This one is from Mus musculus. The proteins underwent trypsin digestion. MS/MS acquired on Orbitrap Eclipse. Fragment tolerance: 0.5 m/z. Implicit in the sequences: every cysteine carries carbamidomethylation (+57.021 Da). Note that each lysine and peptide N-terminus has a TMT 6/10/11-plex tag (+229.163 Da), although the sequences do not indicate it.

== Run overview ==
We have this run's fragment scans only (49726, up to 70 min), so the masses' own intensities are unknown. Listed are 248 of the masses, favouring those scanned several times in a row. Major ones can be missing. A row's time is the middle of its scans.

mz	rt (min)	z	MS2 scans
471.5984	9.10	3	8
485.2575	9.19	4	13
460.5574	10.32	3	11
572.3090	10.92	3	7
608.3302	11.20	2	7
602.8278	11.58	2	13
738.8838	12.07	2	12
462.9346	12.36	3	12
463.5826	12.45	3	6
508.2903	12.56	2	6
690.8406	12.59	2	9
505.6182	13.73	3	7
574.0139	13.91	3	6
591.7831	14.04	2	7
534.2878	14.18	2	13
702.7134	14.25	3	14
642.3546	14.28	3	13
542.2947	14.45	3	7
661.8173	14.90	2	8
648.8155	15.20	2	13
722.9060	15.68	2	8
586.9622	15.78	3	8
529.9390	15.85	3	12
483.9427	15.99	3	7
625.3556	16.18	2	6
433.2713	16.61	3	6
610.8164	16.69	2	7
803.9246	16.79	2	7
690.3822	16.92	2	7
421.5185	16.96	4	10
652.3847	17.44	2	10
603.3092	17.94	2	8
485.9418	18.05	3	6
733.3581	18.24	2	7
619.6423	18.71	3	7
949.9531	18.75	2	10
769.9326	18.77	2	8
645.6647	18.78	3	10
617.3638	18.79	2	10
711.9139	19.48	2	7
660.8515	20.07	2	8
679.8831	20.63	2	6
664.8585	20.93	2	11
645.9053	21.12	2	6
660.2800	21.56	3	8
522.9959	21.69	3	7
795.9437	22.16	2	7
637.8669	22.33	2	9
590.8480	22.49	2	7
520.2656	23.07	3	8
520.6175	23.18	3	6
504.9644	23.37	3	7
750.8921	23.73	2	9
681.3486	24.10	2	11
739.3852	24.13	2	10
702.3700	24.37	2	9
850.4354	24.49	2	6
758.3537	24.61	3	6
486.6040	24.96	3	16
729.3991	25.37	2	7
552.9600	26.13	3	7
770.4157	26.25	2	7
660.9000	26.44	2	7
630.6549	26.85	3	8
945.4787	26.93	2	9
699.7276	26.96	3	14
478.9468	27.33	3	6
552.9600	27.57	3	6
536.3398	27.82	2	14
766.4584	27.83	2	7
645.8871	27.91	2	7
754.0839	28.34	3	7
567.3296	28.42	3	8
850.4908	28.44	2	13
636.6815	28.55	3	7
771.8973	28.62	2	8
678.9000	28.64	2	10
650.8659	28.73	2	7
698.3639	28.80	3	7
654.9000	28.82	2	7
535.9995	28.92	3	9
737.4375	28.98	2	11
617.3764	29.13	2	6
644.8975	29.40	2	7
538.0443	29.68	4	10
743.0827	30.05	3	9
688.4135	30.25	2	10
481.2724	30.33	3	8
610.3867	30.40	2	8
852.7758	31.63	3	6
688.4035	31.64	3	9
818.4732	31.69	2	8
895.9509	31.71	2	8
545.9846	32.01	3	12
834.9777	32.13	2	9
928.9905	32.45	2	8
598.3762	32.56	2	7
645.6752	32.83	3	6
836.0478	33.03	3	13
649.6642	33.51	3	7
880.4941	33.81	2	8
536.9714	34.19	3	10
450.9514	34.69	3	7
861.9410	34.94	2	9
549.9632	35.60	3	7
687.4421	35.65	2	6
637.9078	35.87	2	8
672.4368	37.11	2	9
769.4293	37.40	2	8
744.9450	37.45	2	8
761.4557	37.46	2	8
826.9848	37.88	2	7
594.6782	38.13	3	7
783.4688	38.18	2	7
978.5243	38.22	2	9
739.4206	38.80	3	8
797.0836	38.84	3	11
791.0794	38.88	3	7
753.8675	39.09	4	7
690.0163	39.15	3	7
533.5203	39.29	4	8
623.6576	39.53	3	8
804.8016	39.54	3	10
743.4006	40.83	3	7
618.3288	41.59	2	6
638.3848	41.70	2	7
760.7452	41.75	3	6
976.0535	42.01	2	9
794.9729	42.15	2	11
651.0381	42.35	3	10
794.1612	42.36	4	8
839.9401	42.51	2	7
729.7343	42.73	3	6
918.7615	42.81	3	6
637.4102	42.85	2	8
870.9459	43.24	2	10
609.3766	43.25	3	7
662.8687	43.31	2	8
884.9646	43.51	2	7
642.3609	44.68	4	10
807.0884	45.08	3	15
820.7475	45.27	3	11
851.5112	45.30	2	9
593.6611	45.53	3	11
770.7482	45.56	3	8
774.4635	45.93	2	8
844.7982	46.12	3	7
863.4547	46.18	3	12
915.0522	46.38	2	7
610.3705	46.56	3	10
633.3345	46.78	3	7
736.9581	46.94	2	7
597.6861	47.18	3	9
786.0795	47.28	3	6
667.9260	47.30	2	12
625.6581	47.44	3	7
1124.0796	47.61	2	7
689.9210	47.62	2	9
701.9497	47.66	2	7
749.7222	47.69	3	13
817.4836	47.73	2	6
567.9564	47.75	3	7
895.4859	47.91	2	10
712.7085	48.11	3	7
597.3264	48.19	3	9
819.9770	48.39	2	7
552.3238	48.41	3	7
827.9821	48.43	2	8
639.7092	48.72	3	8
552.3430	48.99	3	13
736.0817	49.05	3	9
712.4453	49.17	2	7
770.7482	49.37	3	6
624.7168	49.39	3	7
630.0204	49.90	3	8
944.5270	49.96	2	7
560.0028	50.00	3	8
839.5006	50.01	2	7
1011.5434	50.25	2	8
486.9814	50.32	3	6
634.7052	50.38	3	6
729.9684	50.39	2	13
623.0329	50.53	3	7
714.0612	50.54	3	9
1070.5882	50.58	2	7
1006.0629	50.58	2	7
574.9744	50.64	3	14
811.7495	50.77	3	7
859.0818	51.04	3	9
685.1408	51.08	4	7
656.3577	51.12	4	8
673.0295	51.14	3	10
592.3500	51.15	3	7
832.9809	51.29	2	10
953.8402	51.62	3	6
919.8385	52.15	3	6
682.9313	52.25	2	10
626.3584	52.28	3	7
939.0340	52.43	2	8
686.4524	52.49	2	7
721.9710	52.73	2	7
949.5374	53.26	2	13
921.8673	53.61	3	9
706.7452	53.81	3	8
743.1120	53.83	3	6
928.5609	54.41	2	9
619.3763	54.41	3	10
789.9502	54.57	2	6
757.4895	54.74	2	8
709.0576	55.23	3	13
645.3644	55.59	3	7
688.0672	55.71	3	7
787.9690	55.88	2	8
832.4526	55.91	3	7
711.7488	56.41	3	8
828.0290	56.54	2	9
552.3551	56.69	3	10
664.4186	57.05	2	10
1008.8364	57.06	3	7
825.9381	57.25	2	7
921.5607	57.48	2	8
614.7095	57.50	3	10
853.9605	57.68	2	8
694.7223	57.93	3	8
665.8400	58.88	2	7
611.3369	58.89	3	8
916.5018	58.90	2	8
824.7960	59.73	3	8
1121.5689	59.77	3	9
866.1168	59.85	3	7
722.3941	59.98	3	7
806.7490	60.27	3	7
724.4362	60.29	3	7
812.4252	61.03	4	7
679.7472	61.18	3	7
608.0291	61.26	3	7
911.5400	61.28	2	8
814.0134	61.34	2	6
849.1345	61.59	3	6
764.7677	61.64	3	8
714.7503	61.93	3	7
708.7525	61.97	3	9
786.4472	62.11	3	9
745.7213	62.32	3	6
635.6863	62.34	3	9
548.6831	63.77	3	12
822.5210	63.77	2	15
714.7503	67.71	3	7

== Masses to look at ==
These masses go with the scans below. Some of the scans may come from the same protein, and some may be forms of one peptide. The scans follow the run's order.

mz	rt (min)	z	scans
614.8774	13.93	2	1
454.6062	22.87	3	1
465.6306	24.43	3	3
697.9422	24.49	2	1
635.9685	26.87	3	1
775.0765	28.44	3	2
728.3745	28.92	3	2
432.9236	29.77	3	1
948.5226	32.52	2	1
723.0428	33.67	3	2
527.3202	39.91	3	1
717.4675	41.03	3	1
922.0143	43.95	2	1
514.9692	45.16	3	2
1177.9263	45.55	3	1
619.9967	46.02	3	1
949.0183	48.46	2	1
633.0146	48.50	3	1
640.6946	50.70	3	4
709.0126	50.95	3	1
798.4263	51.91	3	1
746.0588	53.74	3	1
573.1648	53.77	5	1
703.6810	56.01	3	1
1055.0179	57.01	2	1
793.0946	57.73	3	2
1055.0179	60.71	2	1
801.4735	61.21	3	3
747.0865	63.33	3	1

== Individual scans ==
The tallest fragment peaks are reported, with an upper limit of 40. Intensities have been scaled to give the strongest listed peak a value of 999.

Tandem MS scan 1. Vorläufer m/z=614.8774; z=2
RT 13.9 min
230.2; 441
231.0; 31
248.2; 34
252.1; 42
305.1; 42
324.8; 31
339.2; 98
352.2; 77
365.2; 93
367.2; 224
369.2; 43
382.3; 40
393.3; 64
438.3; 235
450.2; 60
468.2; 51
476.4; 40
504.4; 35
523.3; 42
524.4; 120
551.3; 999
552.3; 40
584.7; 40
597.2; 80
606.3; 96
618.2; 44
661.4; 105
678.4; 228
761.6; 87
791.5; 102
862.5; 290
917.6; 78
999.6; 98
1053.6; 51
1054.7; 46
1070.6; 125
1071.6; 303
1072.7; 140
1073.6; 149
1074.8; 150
ID: HALPLVGHR
Conf.: 0.99
Peak annotations:
551.3  b3
862.5  y8
438.3  b2
678.4  y6
367.2  b1
661.4  y6-NH3
791.5  y7
339.2  a1
761.6  b5
917.6  b7
352.2  y3-NH3
468.2  y4
369.2  y3
523.3  a3
552.3  b3 isotope
324.8  b4++

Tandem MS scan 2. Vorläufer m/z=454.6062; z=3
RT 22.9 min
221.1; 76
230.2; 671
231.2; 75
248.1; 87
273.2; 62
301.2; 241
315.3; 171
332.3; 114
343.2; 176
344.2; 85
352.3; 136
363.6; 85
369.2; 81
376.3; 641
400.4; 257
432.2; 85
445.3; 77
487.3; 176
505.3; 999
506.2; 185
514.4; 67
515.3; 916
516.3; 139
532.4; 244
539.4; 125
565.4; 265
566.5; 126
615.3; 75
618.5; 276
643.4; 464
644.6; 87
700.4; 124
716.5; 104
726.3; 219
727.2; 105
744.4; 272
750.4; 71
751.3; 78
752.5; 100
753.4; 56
ID: AVDQTIEK
Conf.: 0.99
Peak annotations:
505.3  y2
515.3  b3
376.3  y1
643.4  b4
618.5  y3
744.4  b5
400.4  b2
301.2  b1
506.2  y2 isotope
487.3  a3 or y2-H2O
516.3  b3 isotope
644.6  b4 isotope
273.2  a1

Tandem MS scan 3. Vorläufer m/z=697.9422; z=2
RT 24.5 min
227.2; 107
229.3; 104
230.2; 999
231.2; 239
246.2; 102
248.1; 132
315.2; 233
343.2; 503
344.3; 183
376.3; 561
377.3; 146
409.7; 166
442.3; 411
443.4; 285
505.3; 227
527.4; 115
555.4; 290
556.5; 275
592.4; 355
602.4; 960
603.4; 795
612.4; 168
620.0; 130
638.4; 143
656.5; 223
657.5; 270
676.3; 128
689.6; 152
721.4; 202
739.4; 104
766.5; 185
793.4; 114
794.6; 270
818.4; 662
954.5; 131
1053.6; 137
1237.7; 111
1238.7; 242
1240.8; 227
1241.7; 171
ID: LVLTHPEK
Conf.: 0.99
Peak annotations:
602.4  y3
376.3  y1
343.2  b1
442.3  b2
555.4  b3
315.2  a1
505.3  y2
656.5  b4
721.4  y4-H2O
377.3  y1 isotope
638.4  b4-H2O
527.4  a3
793.4  b5
739.4  y4

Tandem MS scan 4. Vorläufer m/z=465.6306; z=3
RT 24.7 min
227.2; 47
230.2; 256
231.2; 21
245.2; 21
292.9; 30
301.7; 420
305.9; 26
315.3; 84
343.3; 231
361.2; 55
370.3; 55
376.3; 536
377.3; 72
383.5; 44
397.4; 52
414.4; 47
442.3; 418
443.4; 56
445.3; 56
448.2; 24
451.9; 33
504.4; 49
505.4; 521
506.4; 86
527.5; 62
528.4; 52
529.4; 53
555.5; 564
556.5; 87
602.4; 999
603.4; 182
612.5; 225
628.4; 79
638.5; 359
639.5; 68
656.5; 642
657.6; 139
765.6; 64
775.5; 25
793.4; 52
Same neutral mass as scan 3, at another charge and at about the same time. The peaks in common include scan 3's b1, b2, b3, b4, b5, y1, y2 and y3.
ID: LVLTHPEK
Conf.: 0.99
Peak annotations:
602.4  y3
656.5  b4
555.5  b3
376.3  y1
505.4  y2
301.7  y3++
442.3  b2
638.5  b4-H2O
343.3  b1
603.4  y3 isotope
657.6  b4 isotope
556.5  b3 isotope
506.4  y2 isotope
315.3  a1
377.3  y1 isotope
639.5  b4-H2O isotope
527.5  a3
443.4  b2 isotope
370.3  y4++
397.4  b5++
793.4  b5
414.4  a2

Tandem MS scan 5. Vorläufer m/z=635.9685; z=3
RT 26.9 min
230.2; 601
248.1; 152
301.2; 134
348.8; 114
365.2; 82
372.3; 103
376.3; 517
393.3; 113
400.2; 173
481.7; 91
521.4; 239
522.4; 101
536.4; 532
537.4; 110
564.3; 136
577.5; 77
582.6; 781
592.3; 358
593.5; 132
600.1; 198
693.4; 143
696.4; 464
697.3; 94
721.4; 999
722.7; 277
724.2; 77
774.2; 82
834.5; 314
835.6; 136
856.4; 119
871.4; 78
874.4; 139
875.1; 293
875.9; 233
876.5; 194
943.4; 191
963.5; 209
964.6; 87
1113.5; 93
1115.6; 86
ID: YQAELESCCCK
Conf.: 0.99
Peak annotations:
721.4  b4
536.4  y2
376.3  y1
696.4  y3
592.3  b3
834.5  b5
521.4  b2
963.5  b6
943.4  y5
693.4  y9++ or a4
564.3  a3
835.6  b5 isotope
856.4  y4
348.8  y3++
393.3  b1
537.4  y2 isotope
522.4  b2 isotope
697.3  y3 isotope
964.6  b6 isotope
365.2  a1

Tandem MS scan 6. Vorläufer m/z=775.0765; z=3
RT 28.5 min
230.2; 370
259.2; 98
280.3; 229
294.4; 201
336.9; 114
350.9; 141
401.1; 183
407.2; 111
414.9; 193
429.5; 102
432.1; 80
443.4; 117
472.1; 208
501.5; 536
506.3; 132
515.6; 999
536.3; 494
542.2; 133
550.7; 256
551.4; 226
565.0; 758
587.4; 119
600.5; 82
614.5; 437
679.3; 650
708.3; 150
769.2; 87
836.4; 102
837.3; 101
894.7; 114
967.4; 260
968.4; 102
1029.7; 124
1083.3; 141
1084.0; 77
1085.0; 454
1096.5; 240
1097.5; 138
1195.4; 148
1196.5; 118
ID: KIQGGSVVEMQGDEMTR
Conf.: 0.99
Peak annotations:
515.6  b6++
565.0  b7++
679.3  b9++
536.3  y4
614.5  b8++
967.4  y8
1096.5  y9
472.1  b5++
294.4  b1++
414.9  b3++
708.3  y6
1195.4  y10
350.9  b2++
1097.5  y9 isotope
1029.7  b6
587.4  b1
1196.5  y10 isotope
443.4  b4++
894.7  b13++
407.2  y3
836.4  y7
968.4  y8 isotope
259.2  y2-NH3
769.2  precursor-H2O+++

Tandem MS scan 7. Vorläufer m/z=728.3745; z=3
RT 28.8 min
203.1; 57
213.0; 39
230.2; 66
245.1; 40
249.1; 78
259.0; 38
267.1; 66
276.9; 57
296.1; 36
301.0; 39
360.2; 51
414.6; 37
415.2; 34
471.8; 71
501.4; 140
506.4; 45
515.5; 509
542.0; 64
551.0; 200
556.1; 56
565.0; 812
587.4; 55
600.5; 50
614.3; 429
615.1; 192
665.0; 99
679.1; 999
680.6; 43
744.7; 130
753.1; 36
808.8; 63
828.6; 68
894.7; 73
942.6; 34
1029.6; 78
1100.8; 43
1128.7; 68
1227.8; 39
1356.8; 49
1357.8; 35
Compared with scan 6, the neutral mass is about 140.11 Da lighter. Shared peaks include that scan's b1, b5++, b6, b6++, b7++, b8++, b9++ and b13++. Shifted by that mass: scan 6's y3 to 267.1 (y2 here).
ID: KIQGGSVVEMQGDEM(+15.99)T
Conf.: 0.99
Peak annotations:
679.1  b9++
565.0  b7++
515.5  b6++
614.3  b8++
744.7  b10++
1029.6  b6
249.1  y2-H2O
894.7  b13++
471.8  b5++
1128.7  b7
828.6  b3
267.1  y2
587.4  b1
1356.8  b9
1100.8  a7
1227.8  b8
1357.8  b9 isotope
942.6  b5

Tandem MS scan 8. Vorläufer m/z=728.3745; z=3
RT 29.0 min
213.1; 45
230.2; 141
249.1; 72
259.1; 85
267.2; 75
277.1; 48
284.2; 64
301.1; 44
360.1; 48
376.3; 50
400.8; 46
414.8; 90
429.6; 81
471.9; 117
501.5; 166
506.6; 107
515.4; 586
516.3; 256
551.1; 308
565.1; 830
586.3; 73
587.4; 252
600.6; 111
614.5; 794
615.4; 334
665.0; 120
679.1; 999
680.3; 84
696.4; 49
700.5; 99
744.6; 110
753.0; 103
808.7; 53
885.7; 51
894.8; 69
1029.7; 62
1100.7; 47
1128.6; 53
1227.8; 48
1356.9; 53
Same precursor as scan 7 and at about the same time. The peaks in common include scan 7's b7++, b8, b8++, b9, b9++, b10++, b13++ and y2.
ID: KIQGGSVVEMQGDEM(+15.99)T
Conf.: 0.98
Peak annotations:
679.1  b9++
565.1  b7++
614.5  b8++
515.4  b6++
587.4  b1
471.9  b5++
744.6  b10++
700.5  b2
414.8  b3++
267.2  y2
249.1  y2-H2O
894.8  b13++
1029.7  b6
1356.9  b9
808.7  b11++
1128.6  b7
696.4  y6
1227.8  b8
1100.7  a7

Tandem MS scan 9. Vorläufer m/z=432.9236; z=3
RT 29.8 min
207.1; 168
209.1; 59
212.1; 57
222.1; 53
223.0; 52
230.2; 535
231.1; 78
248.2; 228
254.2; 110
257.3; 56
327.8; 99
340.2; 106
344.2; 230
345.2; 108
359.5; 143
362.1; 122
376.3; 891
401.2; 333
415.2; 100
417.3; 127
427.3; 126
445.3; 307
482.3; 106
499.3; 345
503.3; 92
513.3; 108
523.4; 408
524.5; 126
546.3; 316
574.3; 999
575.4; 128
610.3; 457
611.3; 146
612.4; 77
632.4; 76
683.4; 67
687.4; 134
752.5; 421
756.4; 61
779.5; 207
ID: NTEISFK
Conf.: 0.99
Peak annotations:
574.3  b3
376.3  y1
610.3  y3
523.4  y2
546.3  a3
445.3  b2
344.2  b1 or b4++
611.3  y3 isotope
687.4  b4
575.4  b3 isotope
417.3  a2
524.5  y2 isotope
362.1  y4++
756.4  b5-H2O

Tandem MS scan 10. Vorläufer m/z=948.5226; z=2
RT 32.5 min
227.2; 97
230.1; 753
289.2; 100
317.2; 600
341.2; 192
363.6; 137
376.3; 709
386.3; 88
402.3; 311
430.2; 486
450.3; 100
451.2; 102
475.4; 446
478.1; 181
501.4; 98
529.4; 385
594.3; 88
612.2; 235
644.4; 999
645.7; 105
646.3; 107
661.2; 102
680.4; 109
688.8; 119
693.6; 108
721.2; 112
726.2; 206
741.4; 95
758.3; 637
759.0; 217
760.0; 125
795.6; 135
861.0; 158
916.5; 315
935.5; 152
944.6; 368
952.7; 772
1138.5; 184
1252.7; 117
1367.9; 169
ID: SIVDNWPENHVK
Conf.: 0.99
Peak annotations:
644.4  b4
952.7  y6
376.3  y1
758.3  b5
317.2  b1
430.2  b2
475.4  y2
529.4  b3
944.6  b6
402.3  a2
612.2  y3
1138.5  y7
1367.9  y9
935.5  y6-NH3
1252.7  y8
289.2  a1
501.4  a3
741.4  b5-NH3
594.3  y3-H2O

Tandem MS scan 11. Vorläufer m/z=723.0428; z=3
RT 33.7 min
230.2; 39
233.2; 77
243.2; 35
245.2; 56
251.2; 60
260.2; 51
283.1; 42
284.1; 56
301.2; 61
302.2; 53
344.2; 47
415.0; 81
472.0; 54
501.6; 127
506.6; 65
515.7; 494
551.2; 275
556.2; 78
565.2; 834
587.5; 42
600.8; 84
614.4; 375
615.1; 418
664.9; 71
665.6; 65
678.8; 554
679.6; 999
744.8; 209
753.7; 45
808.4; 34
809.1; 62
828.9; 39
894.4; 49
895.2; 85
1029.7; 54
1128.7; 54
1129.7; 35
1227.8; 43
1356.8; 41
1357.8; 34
Against scan 7, this peptide measures about 16.00 Da lighter. Shared peaks include scan 7's b7, b7++, b8, b8++, b9, b9++, b10++ and b13++. Shifted by that mass: that scan's y2 to 251.2.
ID: KIQGGSVVEMQGDEMT
Conf.: 0.99
Peak annotations:
565.2  b7++
678.8  b9++
515.7  b6++
614.4  b8++
744.8  b10++
415.0  b3++
233.2  y2-H2O
251.2  y2
1128.7  b7
1029.7  b6
472.0  b5++
894.4  b13++
1227.8  b8
587.5  b1
1356.8  b9
1129.7  b7 isotope
808.4  b11++
1357.8  b9 isotope

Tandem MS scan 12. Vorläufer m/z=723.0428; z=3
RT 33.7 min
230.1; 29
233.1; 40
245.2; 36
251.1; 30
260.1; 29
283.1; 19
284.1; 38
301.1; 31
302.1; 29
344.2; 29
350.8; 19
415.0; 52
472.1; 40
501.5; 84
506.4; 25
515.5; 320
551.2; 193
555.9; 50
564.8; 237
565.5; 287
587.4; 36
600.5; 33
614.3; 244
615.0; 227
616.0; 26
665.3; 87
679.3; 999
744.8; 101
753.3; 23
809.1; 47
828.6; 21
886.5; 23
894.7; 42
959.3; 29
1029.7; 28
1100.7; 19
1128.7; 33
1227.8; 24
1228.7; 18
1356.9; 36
Same precursor as scan 11 and at about the same time. The peaks in common include scan 11's b7, b7++, b8, b8++, b9, b10++, b13++ and y2.
ID: KIQGGSVVEMQGDEMT
Conf.: 0.99
Peak annotations:
679.3  b9++
515.5  b6++
614.3  b8++
564.8  b7++
744.8  b10++
415.0  b3++
894.7  b13++
472.1  b5++
233.1  y2-H2O
1356.9  b9
587.4  b1
1128.7  b7
251.1  y2
959.3  b14++
1029.7  b6
1227.8  b8
828.6  b3
1228.7  b8 isotope

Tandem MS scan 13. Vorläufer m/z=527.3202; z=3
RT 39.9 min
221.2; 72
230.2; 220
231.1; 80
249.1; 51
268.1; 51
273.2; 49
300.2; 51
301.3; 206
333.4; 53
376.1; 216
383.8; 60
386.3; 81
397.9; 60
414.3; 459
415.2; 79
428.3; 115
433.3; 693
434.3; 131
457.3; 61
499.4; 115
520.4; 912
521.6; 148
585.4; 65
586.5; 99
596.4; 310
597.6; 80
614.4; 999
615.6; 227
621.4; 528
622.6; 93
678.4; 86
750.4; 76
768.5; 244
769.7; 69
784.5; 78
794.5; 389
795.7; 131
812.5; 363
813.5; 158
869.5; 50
ID: ALLSPTFTSGK
Conf.: 0.99
Peak annotations:
614.4  b4
520.4  y3
433.3  y2
621.4  y4
414.3  b2
794.5  b6-H2O
812.5  b6
596.4  b4-H2O
768.5  y5
301.3  b1
813.5  b6 isotope
795.7  b6-H2O isotope
434.3  y2 isotope
499.4  a3
586.5  a4
622.6  y4 isotope
386.3  a2
597.6  b4-H2O isotope
415.2  b2 isotope
750.4  y5-H2O
397.9  b6-H2O++
869.5  y6
273.2  a1

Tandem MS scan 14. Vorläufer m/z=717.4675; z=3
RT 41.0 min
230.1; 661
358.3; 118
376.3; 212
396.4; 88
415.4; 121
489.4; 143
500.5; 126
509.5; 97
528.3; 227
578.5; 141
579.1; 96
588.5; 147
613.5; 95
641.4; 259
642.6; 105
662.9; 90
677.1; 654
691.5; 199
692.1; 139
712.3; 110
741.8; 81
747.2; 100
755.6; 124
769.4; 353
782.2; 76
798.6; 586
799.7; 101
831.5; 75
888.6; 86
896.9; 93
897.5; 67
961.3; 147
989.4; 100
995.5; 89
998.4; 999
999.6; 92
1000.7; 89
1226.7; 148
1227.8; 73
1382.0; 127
ID: QGLLQPEKPIVLK
Conf.: 0.50
Competing matches: QGILQPEKPIVLK - 0.50
These differ only by I and L, which have the same mass.
Peak annotations for the leading candidate:
677.1  b8++
798.6  y5
769.4  b5
641.4  b4
528.3  b3
376.3  y1
691.5  y8++
588.5  y3
489.4  y2
578.5  y6++
1382.0  y8
755.6  y9++
415.4  b2
358.3  b1
642.6  b4 isotope
799.7  y5 isotope
613.5  a4
995.5  b7
782.2  b10++
831.5  b11++
897.5  y12++

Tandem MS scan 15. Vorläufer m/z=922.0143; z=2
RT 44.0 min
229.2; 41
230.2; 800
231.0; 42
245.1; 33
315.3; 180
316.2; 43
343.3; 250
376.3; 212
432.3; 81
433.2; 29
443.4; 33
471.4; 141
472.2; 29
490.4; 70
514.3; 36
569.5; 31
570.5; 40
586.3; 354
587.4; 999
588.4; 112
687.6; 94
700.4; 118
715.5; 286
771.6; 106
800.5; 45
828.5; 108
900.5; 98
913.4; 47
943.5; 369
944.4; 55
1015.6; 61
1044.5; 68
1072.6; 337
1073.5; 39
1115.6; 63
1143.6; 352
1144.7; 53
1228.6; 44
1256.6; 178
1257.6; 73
ID: LQDEIDEALPNK
Conf.: 0.99
Peak annotations:
587.4  y3
943.5  b6
586.3  b3
1143.6  b8
1072.6  b7
715.5  b4
343.3  b1
376.3  y1
315.3  a1
1256.6  b9
471.4  b2
700.4  y4
588.4  y3 isotope
828.5  b5
771.6  y5
900.5  y6
1257.6  b9 isotope
490.4  y2
1044.5  a7
1115.6  a8
1015.6  y7
944.4  b6 isotope
1144.7  b8 isotope
800.5  a5
1228.6  a9
570.5  y3-NH3
1073.5  b7 isotope
443.4  a2

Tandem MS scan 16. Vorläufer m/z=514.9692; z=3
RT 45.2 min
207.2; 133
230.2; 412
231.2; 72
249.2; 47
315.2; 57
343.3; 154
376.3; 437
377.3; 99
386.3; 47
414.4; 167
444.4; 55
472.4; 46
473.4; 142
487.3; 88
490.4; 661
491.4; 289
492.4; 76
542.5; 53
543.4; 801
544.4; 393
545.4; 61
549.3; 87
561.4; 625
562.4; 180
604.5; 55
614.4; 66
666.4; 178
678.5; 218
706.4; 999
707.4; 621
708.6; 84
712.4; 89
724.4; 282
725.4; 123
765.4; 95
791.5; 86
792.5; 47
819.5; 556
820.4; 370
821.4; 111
ID: LAEYLYANK
Conf.: 0.99
Peak annotations:
706.4  b4
543.4  b3
490.4  y2
561.4  y3
819.5  b5
376.3  y1
820.4  b5 isotope
491.4  y2 isotope
724.4  y4
562.4  y3 isotope
414.4  b2
343.3  b1
473.4  y2-NH3
725.4  y4 isotope
377.3  y1 isotope
315.2  a1
386.3  a2
472.4  y2-H2O

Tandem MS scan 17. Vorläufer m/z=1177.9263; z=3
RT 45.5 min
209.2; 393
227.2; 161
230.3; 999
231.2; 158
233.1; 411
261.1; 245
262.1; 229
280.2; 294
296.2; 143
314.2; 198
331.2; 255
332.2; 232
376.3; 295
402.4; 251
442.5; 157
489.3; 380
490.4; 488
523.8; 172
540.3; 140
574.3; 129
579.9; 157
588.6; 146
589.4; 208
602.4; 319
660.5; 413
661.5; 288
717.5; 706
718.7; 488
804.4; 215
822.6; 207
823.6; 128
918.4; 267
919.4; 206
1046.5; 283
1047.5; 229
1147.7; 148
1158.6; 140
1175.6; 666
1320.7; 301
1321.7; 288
ID: TASIDSNQEPYAHAAPESIPATFEDAVNK
Conf.: 0.99
Peak annotations:
717.5  b5
1175.6  b9
490.4  y2
660.5  y4
489.3  b3
602.4  b4
1320.7  y10
376.3  y1
1321.7  y10 isotope
1046.5  b8
918.4  b7
331.2  b1
402.4  b2
1047.5  b8 isotope
804.4  b6
589.4  y3
822.6  b13++
523.8  b8++
1147.7  a9
1158.6  b9-NH3

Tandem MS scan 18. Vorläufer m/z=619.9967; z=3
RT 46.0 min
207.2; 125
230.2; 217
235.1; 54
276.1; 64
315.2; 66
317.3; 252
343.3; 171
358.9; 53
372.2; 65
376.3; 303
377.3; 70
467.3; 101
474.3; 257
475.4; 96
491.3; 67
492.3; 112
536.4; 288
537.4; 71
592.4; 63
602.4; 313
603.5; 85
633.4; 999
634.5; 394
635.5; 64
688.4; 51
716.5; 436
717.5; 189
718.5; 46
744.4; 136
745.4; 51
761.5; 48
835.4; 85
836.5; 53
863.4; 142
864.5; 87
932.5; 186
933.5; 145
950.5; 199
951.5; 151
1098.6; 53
ID: IMQNFSFQPCK
Conf.: 0.99
Peak annotations:
633.4  y3
716.5  b4
634.5  y3 isotope
602.4  b3
376.3  y1
536.4  y2
474.3  b2
317.3  y3++
950.5  b6
717.5  b4 isotope
932.5  b6-H2O
343.3  b1
951.5  b6 isotope
863.4  b5
744.4  y4-NH3
475.4  b2 isotope
864.5  b5 isotope
603.5  b3 isotope
537.4  y2 isotope
377.3  y1 isotope
315.2  a1
358.9  b4++
745.4  y4-NH3 isotope
688.4  a4
761.5  y4

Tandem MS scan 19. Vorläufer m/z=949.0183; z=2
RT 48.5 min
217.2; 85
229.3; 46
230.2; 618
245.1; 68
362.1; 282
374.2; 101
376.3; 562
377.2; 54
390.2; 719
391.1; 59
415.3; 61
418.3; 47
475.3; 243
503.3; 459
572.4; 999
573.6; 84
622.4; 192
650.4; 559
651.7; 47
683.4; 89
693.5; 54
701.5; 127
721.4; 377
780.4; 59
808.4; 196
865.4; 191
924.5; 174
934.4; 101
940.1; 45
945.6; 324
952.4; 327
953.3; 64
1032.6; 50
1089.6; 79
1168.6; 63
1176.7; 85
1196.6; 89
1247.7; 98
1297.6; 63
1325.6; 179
ID: CLFASGSPFEPVK
Conf.: 0.99
Peak annotations:
572.4  y3
390.2  b1
376.3  y1
650.4  b3
503.3  b2
721.4  b4
952.4  b7
945.6  y6
362.1  a1
475.3  y2 or a2
808.4  b5
622.4  a3
865.4  b6
1325.6  b10
924.5  a7
701.5  y4
934.4  b7-H2O
1247.7  y10
1196.6  b9
683.4  y4-H2O
1176.7  y9
573.6  y3 isotope
1089.6  y8
953.3  b7 isotope
1297.6  a10
1168.6  a9
391.1  b1 isotope
780.4  a5
377.2  y1 isotope
693.5  a4
1032.6  y7
940.1  precursor-H2O++

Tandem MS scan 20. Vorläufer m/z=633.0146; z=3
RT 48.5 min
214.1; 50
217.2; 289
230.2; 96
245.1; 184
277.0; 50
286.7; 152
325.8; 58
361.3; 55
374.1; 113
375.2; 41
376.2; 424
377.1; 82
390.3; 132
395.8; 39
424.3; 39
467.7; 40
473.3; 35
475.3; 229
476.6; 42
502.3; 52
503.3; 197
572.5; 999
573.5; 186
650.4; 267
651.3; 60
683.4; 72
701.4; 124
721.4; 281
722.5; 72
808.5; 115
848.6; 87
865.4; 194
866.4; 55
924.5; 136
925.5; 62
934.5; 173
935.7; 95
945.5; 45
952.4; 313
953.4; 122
The same neutral mass as scan 19, in a different charge state and at about the same time. The peaks in common include that scan's b4, b5, b6, b7, y1, y3, y4 and y6.
ID: CLFASGSPFEPVK
Conf.: 0.99
Peak annotations:
572.5  y3
376.2  y1
952.4  b7
721.4  b4
650.4  b3
475.3  y2
503.3  b2
865.4  b6
573.5  y3 isotope
934.5  b7-H2O
286.7  y3++
390.3  b1
701.4  y4
953.4  b7 isotope
808.5  b5
848.6  y5
377.1  y1 isotope
683.4  y4-H2O
722.5  b4 isotope
651.3  b3 isotope
866.4  b6 isotope
945.5  y6
424.3  b6-H2O++
473.3  y6++

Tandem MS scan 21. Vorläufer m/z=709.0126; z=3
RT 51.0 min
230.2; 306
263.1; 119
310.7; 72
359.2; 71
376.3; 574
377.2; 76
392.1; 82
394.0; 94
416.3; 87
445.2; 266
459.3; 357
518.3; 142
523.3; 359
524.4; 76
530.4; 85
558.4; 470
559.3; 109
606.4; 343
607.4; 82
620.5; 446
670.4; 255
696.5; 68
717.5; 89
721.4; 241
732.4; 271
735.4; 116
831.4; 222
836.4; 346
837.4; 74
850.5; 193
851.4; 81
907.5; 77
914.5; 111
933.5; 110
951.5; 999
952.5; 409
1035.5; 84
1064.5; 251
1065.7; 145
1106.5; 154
ID: SQLYDDLM(+15.99)DEFM(+15.99)K
Conf.: 0.99
Peak annotations:
951.5  b6
376.3  y1
558.4  b3
952.5  b6 isotope
523.3  y2
836.4  b5
606.4  b8++
445.2  b2
670.4  y3
1064.5  b7
721.4  b4
1065.7  b7 isotope
914.5  y5
933.5  b6-H2O
559.3  b3 isotope
530.4  a3
377.2  y1 isotope
524.4  y2 isotope
837.4  b5 isotope
359.2  y1-NH3

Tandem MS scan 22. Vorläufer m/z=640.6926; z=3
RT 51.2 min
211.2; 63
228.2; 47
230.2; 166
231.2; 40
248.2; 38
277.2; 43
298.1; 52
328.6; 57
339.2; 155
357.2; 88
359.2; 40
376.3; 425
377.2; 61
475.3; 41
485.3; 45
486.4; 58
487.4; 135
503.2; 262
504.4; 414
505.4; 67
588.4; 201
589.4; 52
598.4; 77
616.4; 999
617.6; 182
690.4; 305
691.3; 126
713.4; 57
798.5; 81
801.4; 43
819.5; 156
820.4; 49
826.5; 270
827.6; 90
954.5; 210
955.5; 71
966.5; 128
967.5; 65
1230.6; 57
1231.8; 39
ID: EGSLPLQFEWQK
Conf.: 0.99
Peak annotations:
616.4  b4
376.3  y1
504.4  y2
690.4  y3
826.5  b6
503.2  b3
954.5  b7
588.4  a4
819.5  y4
487.4  y2-NH3
966.5  y5
691.3  y3 isotope
827.6  b6 isotope
357.2  b5++
798.5  a6
598.4  b4-H2O
955.5  b7 isotope
505.4  y2 isotope
967.5  y5 isotope
377.2  y1 isotope
486.4  y2-H2O
713.4  b5
1230.6  b9
820.4  y4 isotope
485.3  b3-H2O
801.4  y4-H2O
475.3  a3
359.2  b1
1231.8  b9 isotope

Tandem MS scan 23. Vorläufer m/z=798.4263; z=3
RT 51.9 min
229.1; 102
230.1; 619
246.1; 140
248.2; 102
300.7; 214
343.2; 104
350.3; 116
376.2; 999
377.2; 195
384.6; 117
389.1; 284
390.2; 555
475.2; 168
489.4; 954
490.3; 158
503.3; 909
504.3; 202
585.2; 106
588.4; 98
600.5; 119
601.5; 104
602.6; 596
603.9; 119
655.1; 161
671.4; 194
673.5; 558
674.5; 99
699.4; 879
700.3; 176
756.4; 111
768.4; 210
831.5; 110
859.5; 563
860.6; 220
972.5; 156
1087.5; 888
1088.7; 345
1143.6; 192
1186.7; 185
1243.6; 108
ID: CLPVCIDVGTDNM(+15.99)ALLK
Conf.: 0.99
Peak annotations:
376.2  y1
489.4  y2
503.3  b2
1087.5  b7
699.4  b4
602.6  y3
859.5  b5
673.5  y4
390.2  b1
1088.7  b7 isotope
860.6  b5 isotope
300.7  b3++
504.3  b2 isotope
377.2  y1 isotope
671.4  a4
1186.7  b8
700.3  b4 isotope
475.2  a2
490.3  y2 isotope
972.5  b6
600.5  b3
350.3  b4++
831.5  a5
1243.6  b9
674.5  y4 isotope

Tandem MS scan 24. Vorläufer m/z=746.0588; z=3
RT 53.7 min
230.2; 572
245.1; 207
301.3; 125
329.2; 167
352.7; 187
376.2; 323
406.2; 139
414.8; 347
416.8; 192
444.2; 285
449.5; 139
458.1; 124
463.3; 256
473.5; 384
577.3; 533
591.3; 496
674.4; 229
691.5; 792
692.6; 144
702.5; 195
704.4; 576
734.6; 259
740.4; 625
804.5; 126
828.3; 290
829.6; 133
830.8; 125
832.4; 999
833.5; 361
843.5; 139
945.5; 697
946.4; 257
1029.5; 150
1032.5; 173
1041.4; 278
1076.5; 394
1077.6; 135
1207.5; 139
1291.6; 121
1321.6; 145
ID: VDFLQLMMNSHNNSK
Conf.: 0.99
Peak annotations:
832.4  b5
691.5  y4
945.5  b6
740.4  precursor-H2O+++
704.4  b4
577.3  y3
591.3  b3
1076.5  b7
473.5  b6++
833.5  b5 isotope
414.8  y5++
376.2  y1
828.3  y5
444.2  b2
946.4  b6 isotope
463.3  y2
674.4  y4-NH3
416.8  b5++
352.7  b4++
329.2  b1
1029.5  y7
1321.6  b9
692.6  y4 isotope
1207.5  b8
1077.6  b7 isotope
804.5  a5
301.3  a1
1291.6  y9

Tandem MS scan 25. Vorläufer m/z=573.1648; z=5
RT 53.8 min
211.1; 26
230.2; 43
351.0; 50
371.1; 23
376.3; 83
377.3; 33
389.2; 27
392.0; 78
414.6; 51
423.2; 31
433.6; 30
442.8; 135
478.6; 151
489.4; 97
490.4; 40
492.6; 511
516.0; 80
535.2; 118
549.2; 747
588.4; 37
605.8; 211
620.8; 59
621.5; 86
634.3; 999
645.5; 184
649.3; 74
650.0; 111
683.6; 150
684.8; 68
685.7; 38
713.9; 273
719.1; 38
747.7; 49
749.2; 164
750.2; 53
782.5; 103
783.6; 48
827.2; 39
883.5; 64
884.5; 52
ID: LKPSVIIGVAGAGPLFTHGVIK
Conf.: 0.99
Peak annotations:
634.3  b8++
549.2  b6++
492.6  b5++
713.9  y12++
605.8  b7++
645.5  y4
749.2  y13++
683.6  b9++
782.5  y5
489.4  y2
376.3  y1
516.0  y7++
747.7  b11++
783.6  y5 isotope
490.4  y2 isotope
827.2  y15++
719.1  b10++
588.4  y3

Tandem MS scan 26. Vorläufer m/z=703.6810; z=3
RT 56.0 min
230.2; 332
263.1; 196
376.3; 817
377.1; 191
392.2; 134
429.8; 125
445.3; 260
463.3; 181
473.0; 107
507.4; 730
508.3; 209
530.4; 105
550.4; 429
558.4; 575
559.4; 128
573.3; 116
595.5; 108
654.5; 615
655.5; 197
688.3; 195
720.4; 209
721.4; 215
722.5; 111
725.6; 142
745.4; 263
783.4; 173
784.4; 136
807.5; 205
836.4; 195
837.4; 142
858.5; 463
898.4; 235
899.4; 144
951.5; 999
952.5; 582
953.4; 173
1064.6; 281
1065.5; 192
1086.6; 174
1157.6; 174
Against scan 21, the neutral mass is about 15.99 Da lighter. Shared peaks include that scan's b2, b3, b4, b5, b6, b7 and y1. Shifted by that mass: that scan's y2 to 507.4, y3 to 654.5, y5 to 898.4.
ID: SQLYDDLM(+15.99)DEFMK
Conf.: 0.99
Peak annotations:
951.5  b6
376.3  y1
507.4  y2
654.5  y3
952.5  b6 isotope
558.4  b3
858.5  b12-H2O++
1064.6  b7
445.3  b2
898.4  y5
721.4  b4
508.3  y2 isotope
655.5  y3 isotope
836.4  b5
1065.5  b7 isotope
377.1  y1 isotope
783.4  y4
899.4  y5 isotope
392.2  y4++
559.4  b3 isotope
722.5  b4 isotope
530.4  a3

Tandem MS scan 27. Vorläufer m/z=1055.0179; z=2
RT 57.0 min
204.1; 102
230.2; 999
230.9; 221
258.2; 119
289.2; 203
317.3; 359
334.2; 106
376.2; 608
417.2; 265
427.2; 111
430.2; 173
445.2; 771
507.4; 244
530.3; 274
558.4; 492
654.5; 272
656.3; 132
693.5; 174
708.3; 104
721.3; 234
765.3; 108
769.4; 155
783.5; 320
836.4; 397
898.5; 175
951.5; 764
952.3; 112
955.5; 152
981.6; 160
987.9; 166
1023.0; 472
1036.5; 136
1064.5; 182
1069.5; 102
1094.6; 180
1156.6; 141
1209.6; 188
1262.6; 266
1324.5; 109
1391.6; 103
Same neutral mass as scan 26, at another charge. Recurring here: scan 26's b5, b6, b7, y1, y2, y3, y4 and y5.
ID: SQLYDDLM(+15.99)DEFMK
Conf.: 0.99
Peak annotations:
445.2  b2
951.5  b6
376.2  y1
558.4  b3
836.4  b5
317.3  b1
783.5  y4
530.3  a3
654.5  y3
417.2  a2
507.4  y2
721.3  b4
289.2  a1
1064.5  b7
898.5  y5
952.3  b6 isotope
427.2  b2-H2O
765.3  y4-H2O

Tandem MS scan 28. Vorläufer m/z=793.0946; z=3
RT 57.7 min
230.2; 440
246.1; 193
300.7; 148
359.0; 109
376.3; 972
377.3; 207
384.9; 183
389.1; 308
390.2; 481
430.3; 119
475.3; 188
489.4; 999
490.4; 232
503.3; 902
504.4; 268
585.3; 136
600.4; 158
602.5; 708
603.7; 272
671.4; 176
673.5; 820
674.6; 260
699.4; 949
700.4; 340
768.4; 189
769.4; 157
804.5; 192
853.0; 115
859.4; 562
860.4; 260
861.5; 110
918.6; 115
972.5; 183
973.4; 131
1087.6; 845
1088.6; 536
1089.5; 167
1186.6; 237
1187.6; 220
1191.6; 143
Relative to scan 23, the neutral mass is about 16.00 Da lighter. The peaks in common include scan 23's b5, b6, b7, b8, y1, y2, y3 and y4.
ID: CLPVCIDVGTDNMALLK
Conf.: 0.99
Peak annotations:
489.4  y2
376.3  y1
699.4  b4
503.3  b2
1087.6  b7
673.5  y4
602.5  y3
859.4  b5
1088.6  b7 isotope
390.2  b1
700.4  b4 isotope
603.7  y3 isotope
504.4  b2 isotope
674.6  y4 isotope
860.4  b5 isotope
1186.6  b8
490.4  y2 isotope
1187.6  b8 isotope
377.3  y1 isotope
804.5  y5
475.3  a2
972.5  b6
671.4  a4
600.4  b3
300.7  b3++
1191.6  y9
973.4  b6 isotope
430.3  b5++
853.0  b13++
918.6  y6

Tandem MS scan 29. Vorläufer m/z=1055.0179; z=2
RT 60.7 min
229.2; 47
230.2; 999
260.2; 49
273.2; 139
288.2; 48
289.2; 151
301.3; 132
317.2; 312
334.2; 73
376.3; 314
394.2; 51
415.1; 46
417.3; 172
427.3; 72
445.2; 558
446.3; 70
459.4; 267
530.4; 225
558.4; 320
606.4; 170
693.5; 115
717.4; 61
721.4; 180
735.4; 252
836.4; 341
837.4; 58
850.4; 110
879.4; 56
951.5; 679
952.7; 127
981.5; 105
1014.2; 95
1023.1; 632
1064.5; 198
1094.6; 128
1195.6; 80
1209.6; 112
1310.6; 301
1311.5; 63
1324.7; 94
Same precursor as scan 27, but 4 min later. A modification may sit on another residue here, which would move the fragments between the two sites. Recurring here: that scan's b1, b2, b3, b4, b5, b6, b7 and y1.
ID: SQLYDDLMDEFM(+15.99)K
Conf.: 0.90
Competing matches: SQLYDDLM(+15.99)DEFMK - 0.05
Same sequence; the site is what is uncertain.
Peak annotations for the leading candidate:
951.5  b6
445.2  b2
836.4  b5
558.4  b3
376.3  y1
317.2  b1
1310.6  b9
530.4  a3
1064.5  b7
721.4  b4
417.3  a2
289.2  a1
693.5  a4
1195.6  b8
427.3  b2-H2O
446.3  b2 isotope
1311.5  b9 isotope
837.4  b5 isotope

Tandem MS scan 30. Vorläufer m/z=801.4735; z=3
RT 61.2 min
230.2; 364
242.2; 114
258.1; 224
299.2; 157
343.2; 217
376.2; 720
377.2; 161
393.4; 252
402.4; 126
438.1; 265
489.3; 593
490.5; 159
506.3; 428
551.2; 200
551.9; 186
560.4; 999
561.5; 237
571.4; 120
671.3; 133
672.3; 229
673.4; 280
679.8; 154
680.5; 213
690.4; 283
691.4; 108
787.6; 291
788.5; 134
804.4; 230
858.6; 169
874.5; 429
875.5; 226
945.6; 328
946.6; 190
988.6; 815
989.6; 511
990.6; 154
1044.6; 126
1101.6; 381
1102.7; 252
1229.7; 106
ID: LYPSLANIQEVSANIAIK
Conf.: 0.99
Peak annotations:
560.4  y3
988.6  b7
376.2  y1
489.3  y2
989.6  b7 isotope
874.5  b6
506.3  b2
1101.6  b8
945.6  y7
787.6  y5
690.4  b4
673.4  y4
1102.7  b8 isotope
561.5  y3 isotope
672.3  b4-H2O
875.5  b6 isotope
343.2  b1
946.6  y7 isotope
858.6  y6
377.2  y1 isotope
490.5  y2 isotope
679.8  b10++
788.5  y5 isotope
1044.6  y8
402.4  b5++
691.4  b4 isotope
1229.7  b9

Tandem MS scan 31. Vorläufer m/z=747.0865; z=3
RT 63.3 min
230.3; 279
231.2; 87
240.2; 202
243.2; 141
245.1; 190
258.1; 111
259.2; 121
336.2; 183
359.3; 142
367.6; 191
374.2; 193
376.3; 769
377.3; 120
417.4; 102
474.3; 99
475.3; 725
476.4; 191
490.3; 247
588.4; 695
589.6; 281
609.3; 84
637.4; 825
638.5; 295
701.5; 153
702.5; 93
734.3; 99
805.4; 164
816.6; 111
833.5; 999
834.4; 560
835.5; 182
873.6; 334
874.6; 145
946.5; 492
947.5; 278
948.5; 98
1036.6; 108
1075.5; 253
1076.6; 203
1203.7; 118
ID: EMFPVIEQYGDILVK
Conf.: 0.99
Peak annotations:
833.5  b5
637.4  b3
376.3  y1
475.3  y2
588.4  y3
834.4  b5 isotope
946.5  b6
873.6  y6
638.5  b3 isotope
947.5  b6 isotope
1075.5  b7
490.3  b2
1076.6  b7 isotope
476.4  y2 isotope
805.4  a5
701.5  y4
874.6  y6 isotope
359.3  b1 or y1-NH3
377.3  y1 isotope
1203.7  b8
816.6  y5
1036.6  y7
417.4  b5++
734.3  b4
609.3  a3

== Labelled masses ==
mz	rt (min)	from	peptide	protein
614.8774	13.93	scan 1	HALPLVGHR	Pdia4
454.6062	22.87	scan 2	AVDQTIEK	Scarb2
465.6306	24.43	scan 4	LVLTHPEK	Pdia4
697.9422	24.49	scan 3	LVLTHPEK	Pdia4
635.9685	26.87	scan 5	YQAELESCCCK	Abcb8
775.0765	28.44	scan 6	KIQGGSVVEMQGDEMTR	Idh1
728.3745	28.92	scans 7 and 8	KIQGGSVVEMQGDEM(+15.99)T	Idh1
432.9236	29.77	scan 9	NTEISFK	Fabp4 (or a close relative)
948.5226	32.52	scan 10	SIVDNWPENHVK	Me2
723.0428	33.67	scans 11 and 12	KIQGGSVVEMQGDEMT	Idh1
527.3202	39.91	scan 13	ALLSPTFTSGK	Cyp3a11 (or a close relative)
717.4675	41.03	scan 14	QGLLQPEKPIVLK (I or L uncertain)	Cyp3a11 (or a close relative)
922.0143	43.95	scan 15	LQDEIDEALPNK	Cyp3a11
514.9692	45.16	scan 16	LAEYLYANK	Me2
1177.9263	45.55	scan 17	TASIDSNQEPYAHAAPESIPATFEDAVNK	Me2
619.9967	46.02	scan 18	IMQNFSFQPCK	Cyp3a11
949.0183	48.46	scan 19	CLFASGSPFEPVK	Me2
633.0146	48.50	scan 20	CLFASGSPFEPVK	Me2
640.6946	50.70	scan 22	EGSLPLQFEWQK	Cxadr
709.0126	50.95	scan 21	SQLYDDLM(+15.99)DEFM(+15.99)K	Me2
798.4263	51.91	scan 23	CLPVCIDVGTDNM(+15.99)ALLK	Me2
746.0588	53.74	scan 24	VDFLQLMMNSHNNSK	Cyp3a11
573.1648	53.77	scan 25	LKPSVIIGVAGAGPLFTHGVIK	Me2
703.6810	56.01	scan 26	SQLYDDLM(+15.99)DEFMK	Me2
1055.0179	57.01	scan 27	SQLYDDLM(+15.99)DEFMK	Me2
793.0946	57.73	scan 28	CLPVCIDVGTDNMALLK	Me2
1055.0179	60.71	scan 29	SQLYDDLMDEFM(+15.99)K (site uncertain)	Me2
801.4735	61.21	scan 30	LYPSLANIQEVSANIAIK	Me2
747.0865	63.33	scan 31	EMFPVIEQYGDILVK	Cyp3a11 (or a close relative)

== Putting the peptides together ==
- Scans 1, 3 and 4: 2 peptides of Protein disulfide-isomerase A4 (Pdia4, P08003). These scans cover residues 348-355 and 385-393 of its 638 residues.
- Scans 6, 7, 8, 11 and 12: 2 peptides of Isocitrate dehydrogenase [NADP] cytoplasmic (Idh1, O88844). These scans cover residues 4-20 of its 414 residues.
- Scans 10, 16, 17, 19, 20, 21, 23, 25, 26, 27, 28, 29 and 30: 8 peptides of NAD-dependent malic enzyme, mitochondrial (Me2, Q99KE1). These scans cover residues 145-156, 198-214, 228-240, 355-405, 441-453 and 512-538 of its 589 residues.
- Scans 13, 14, 15, 18, 24 and 31: 6 peptides of Cytochrome P450 3A11 (Cyp3a11, Q64459). These scans cover residues 131-141, 144-158, 269-283, 332-343, 460-470 and 481-493 of its 504 residues. 3 of the peptides could also come from a close relative.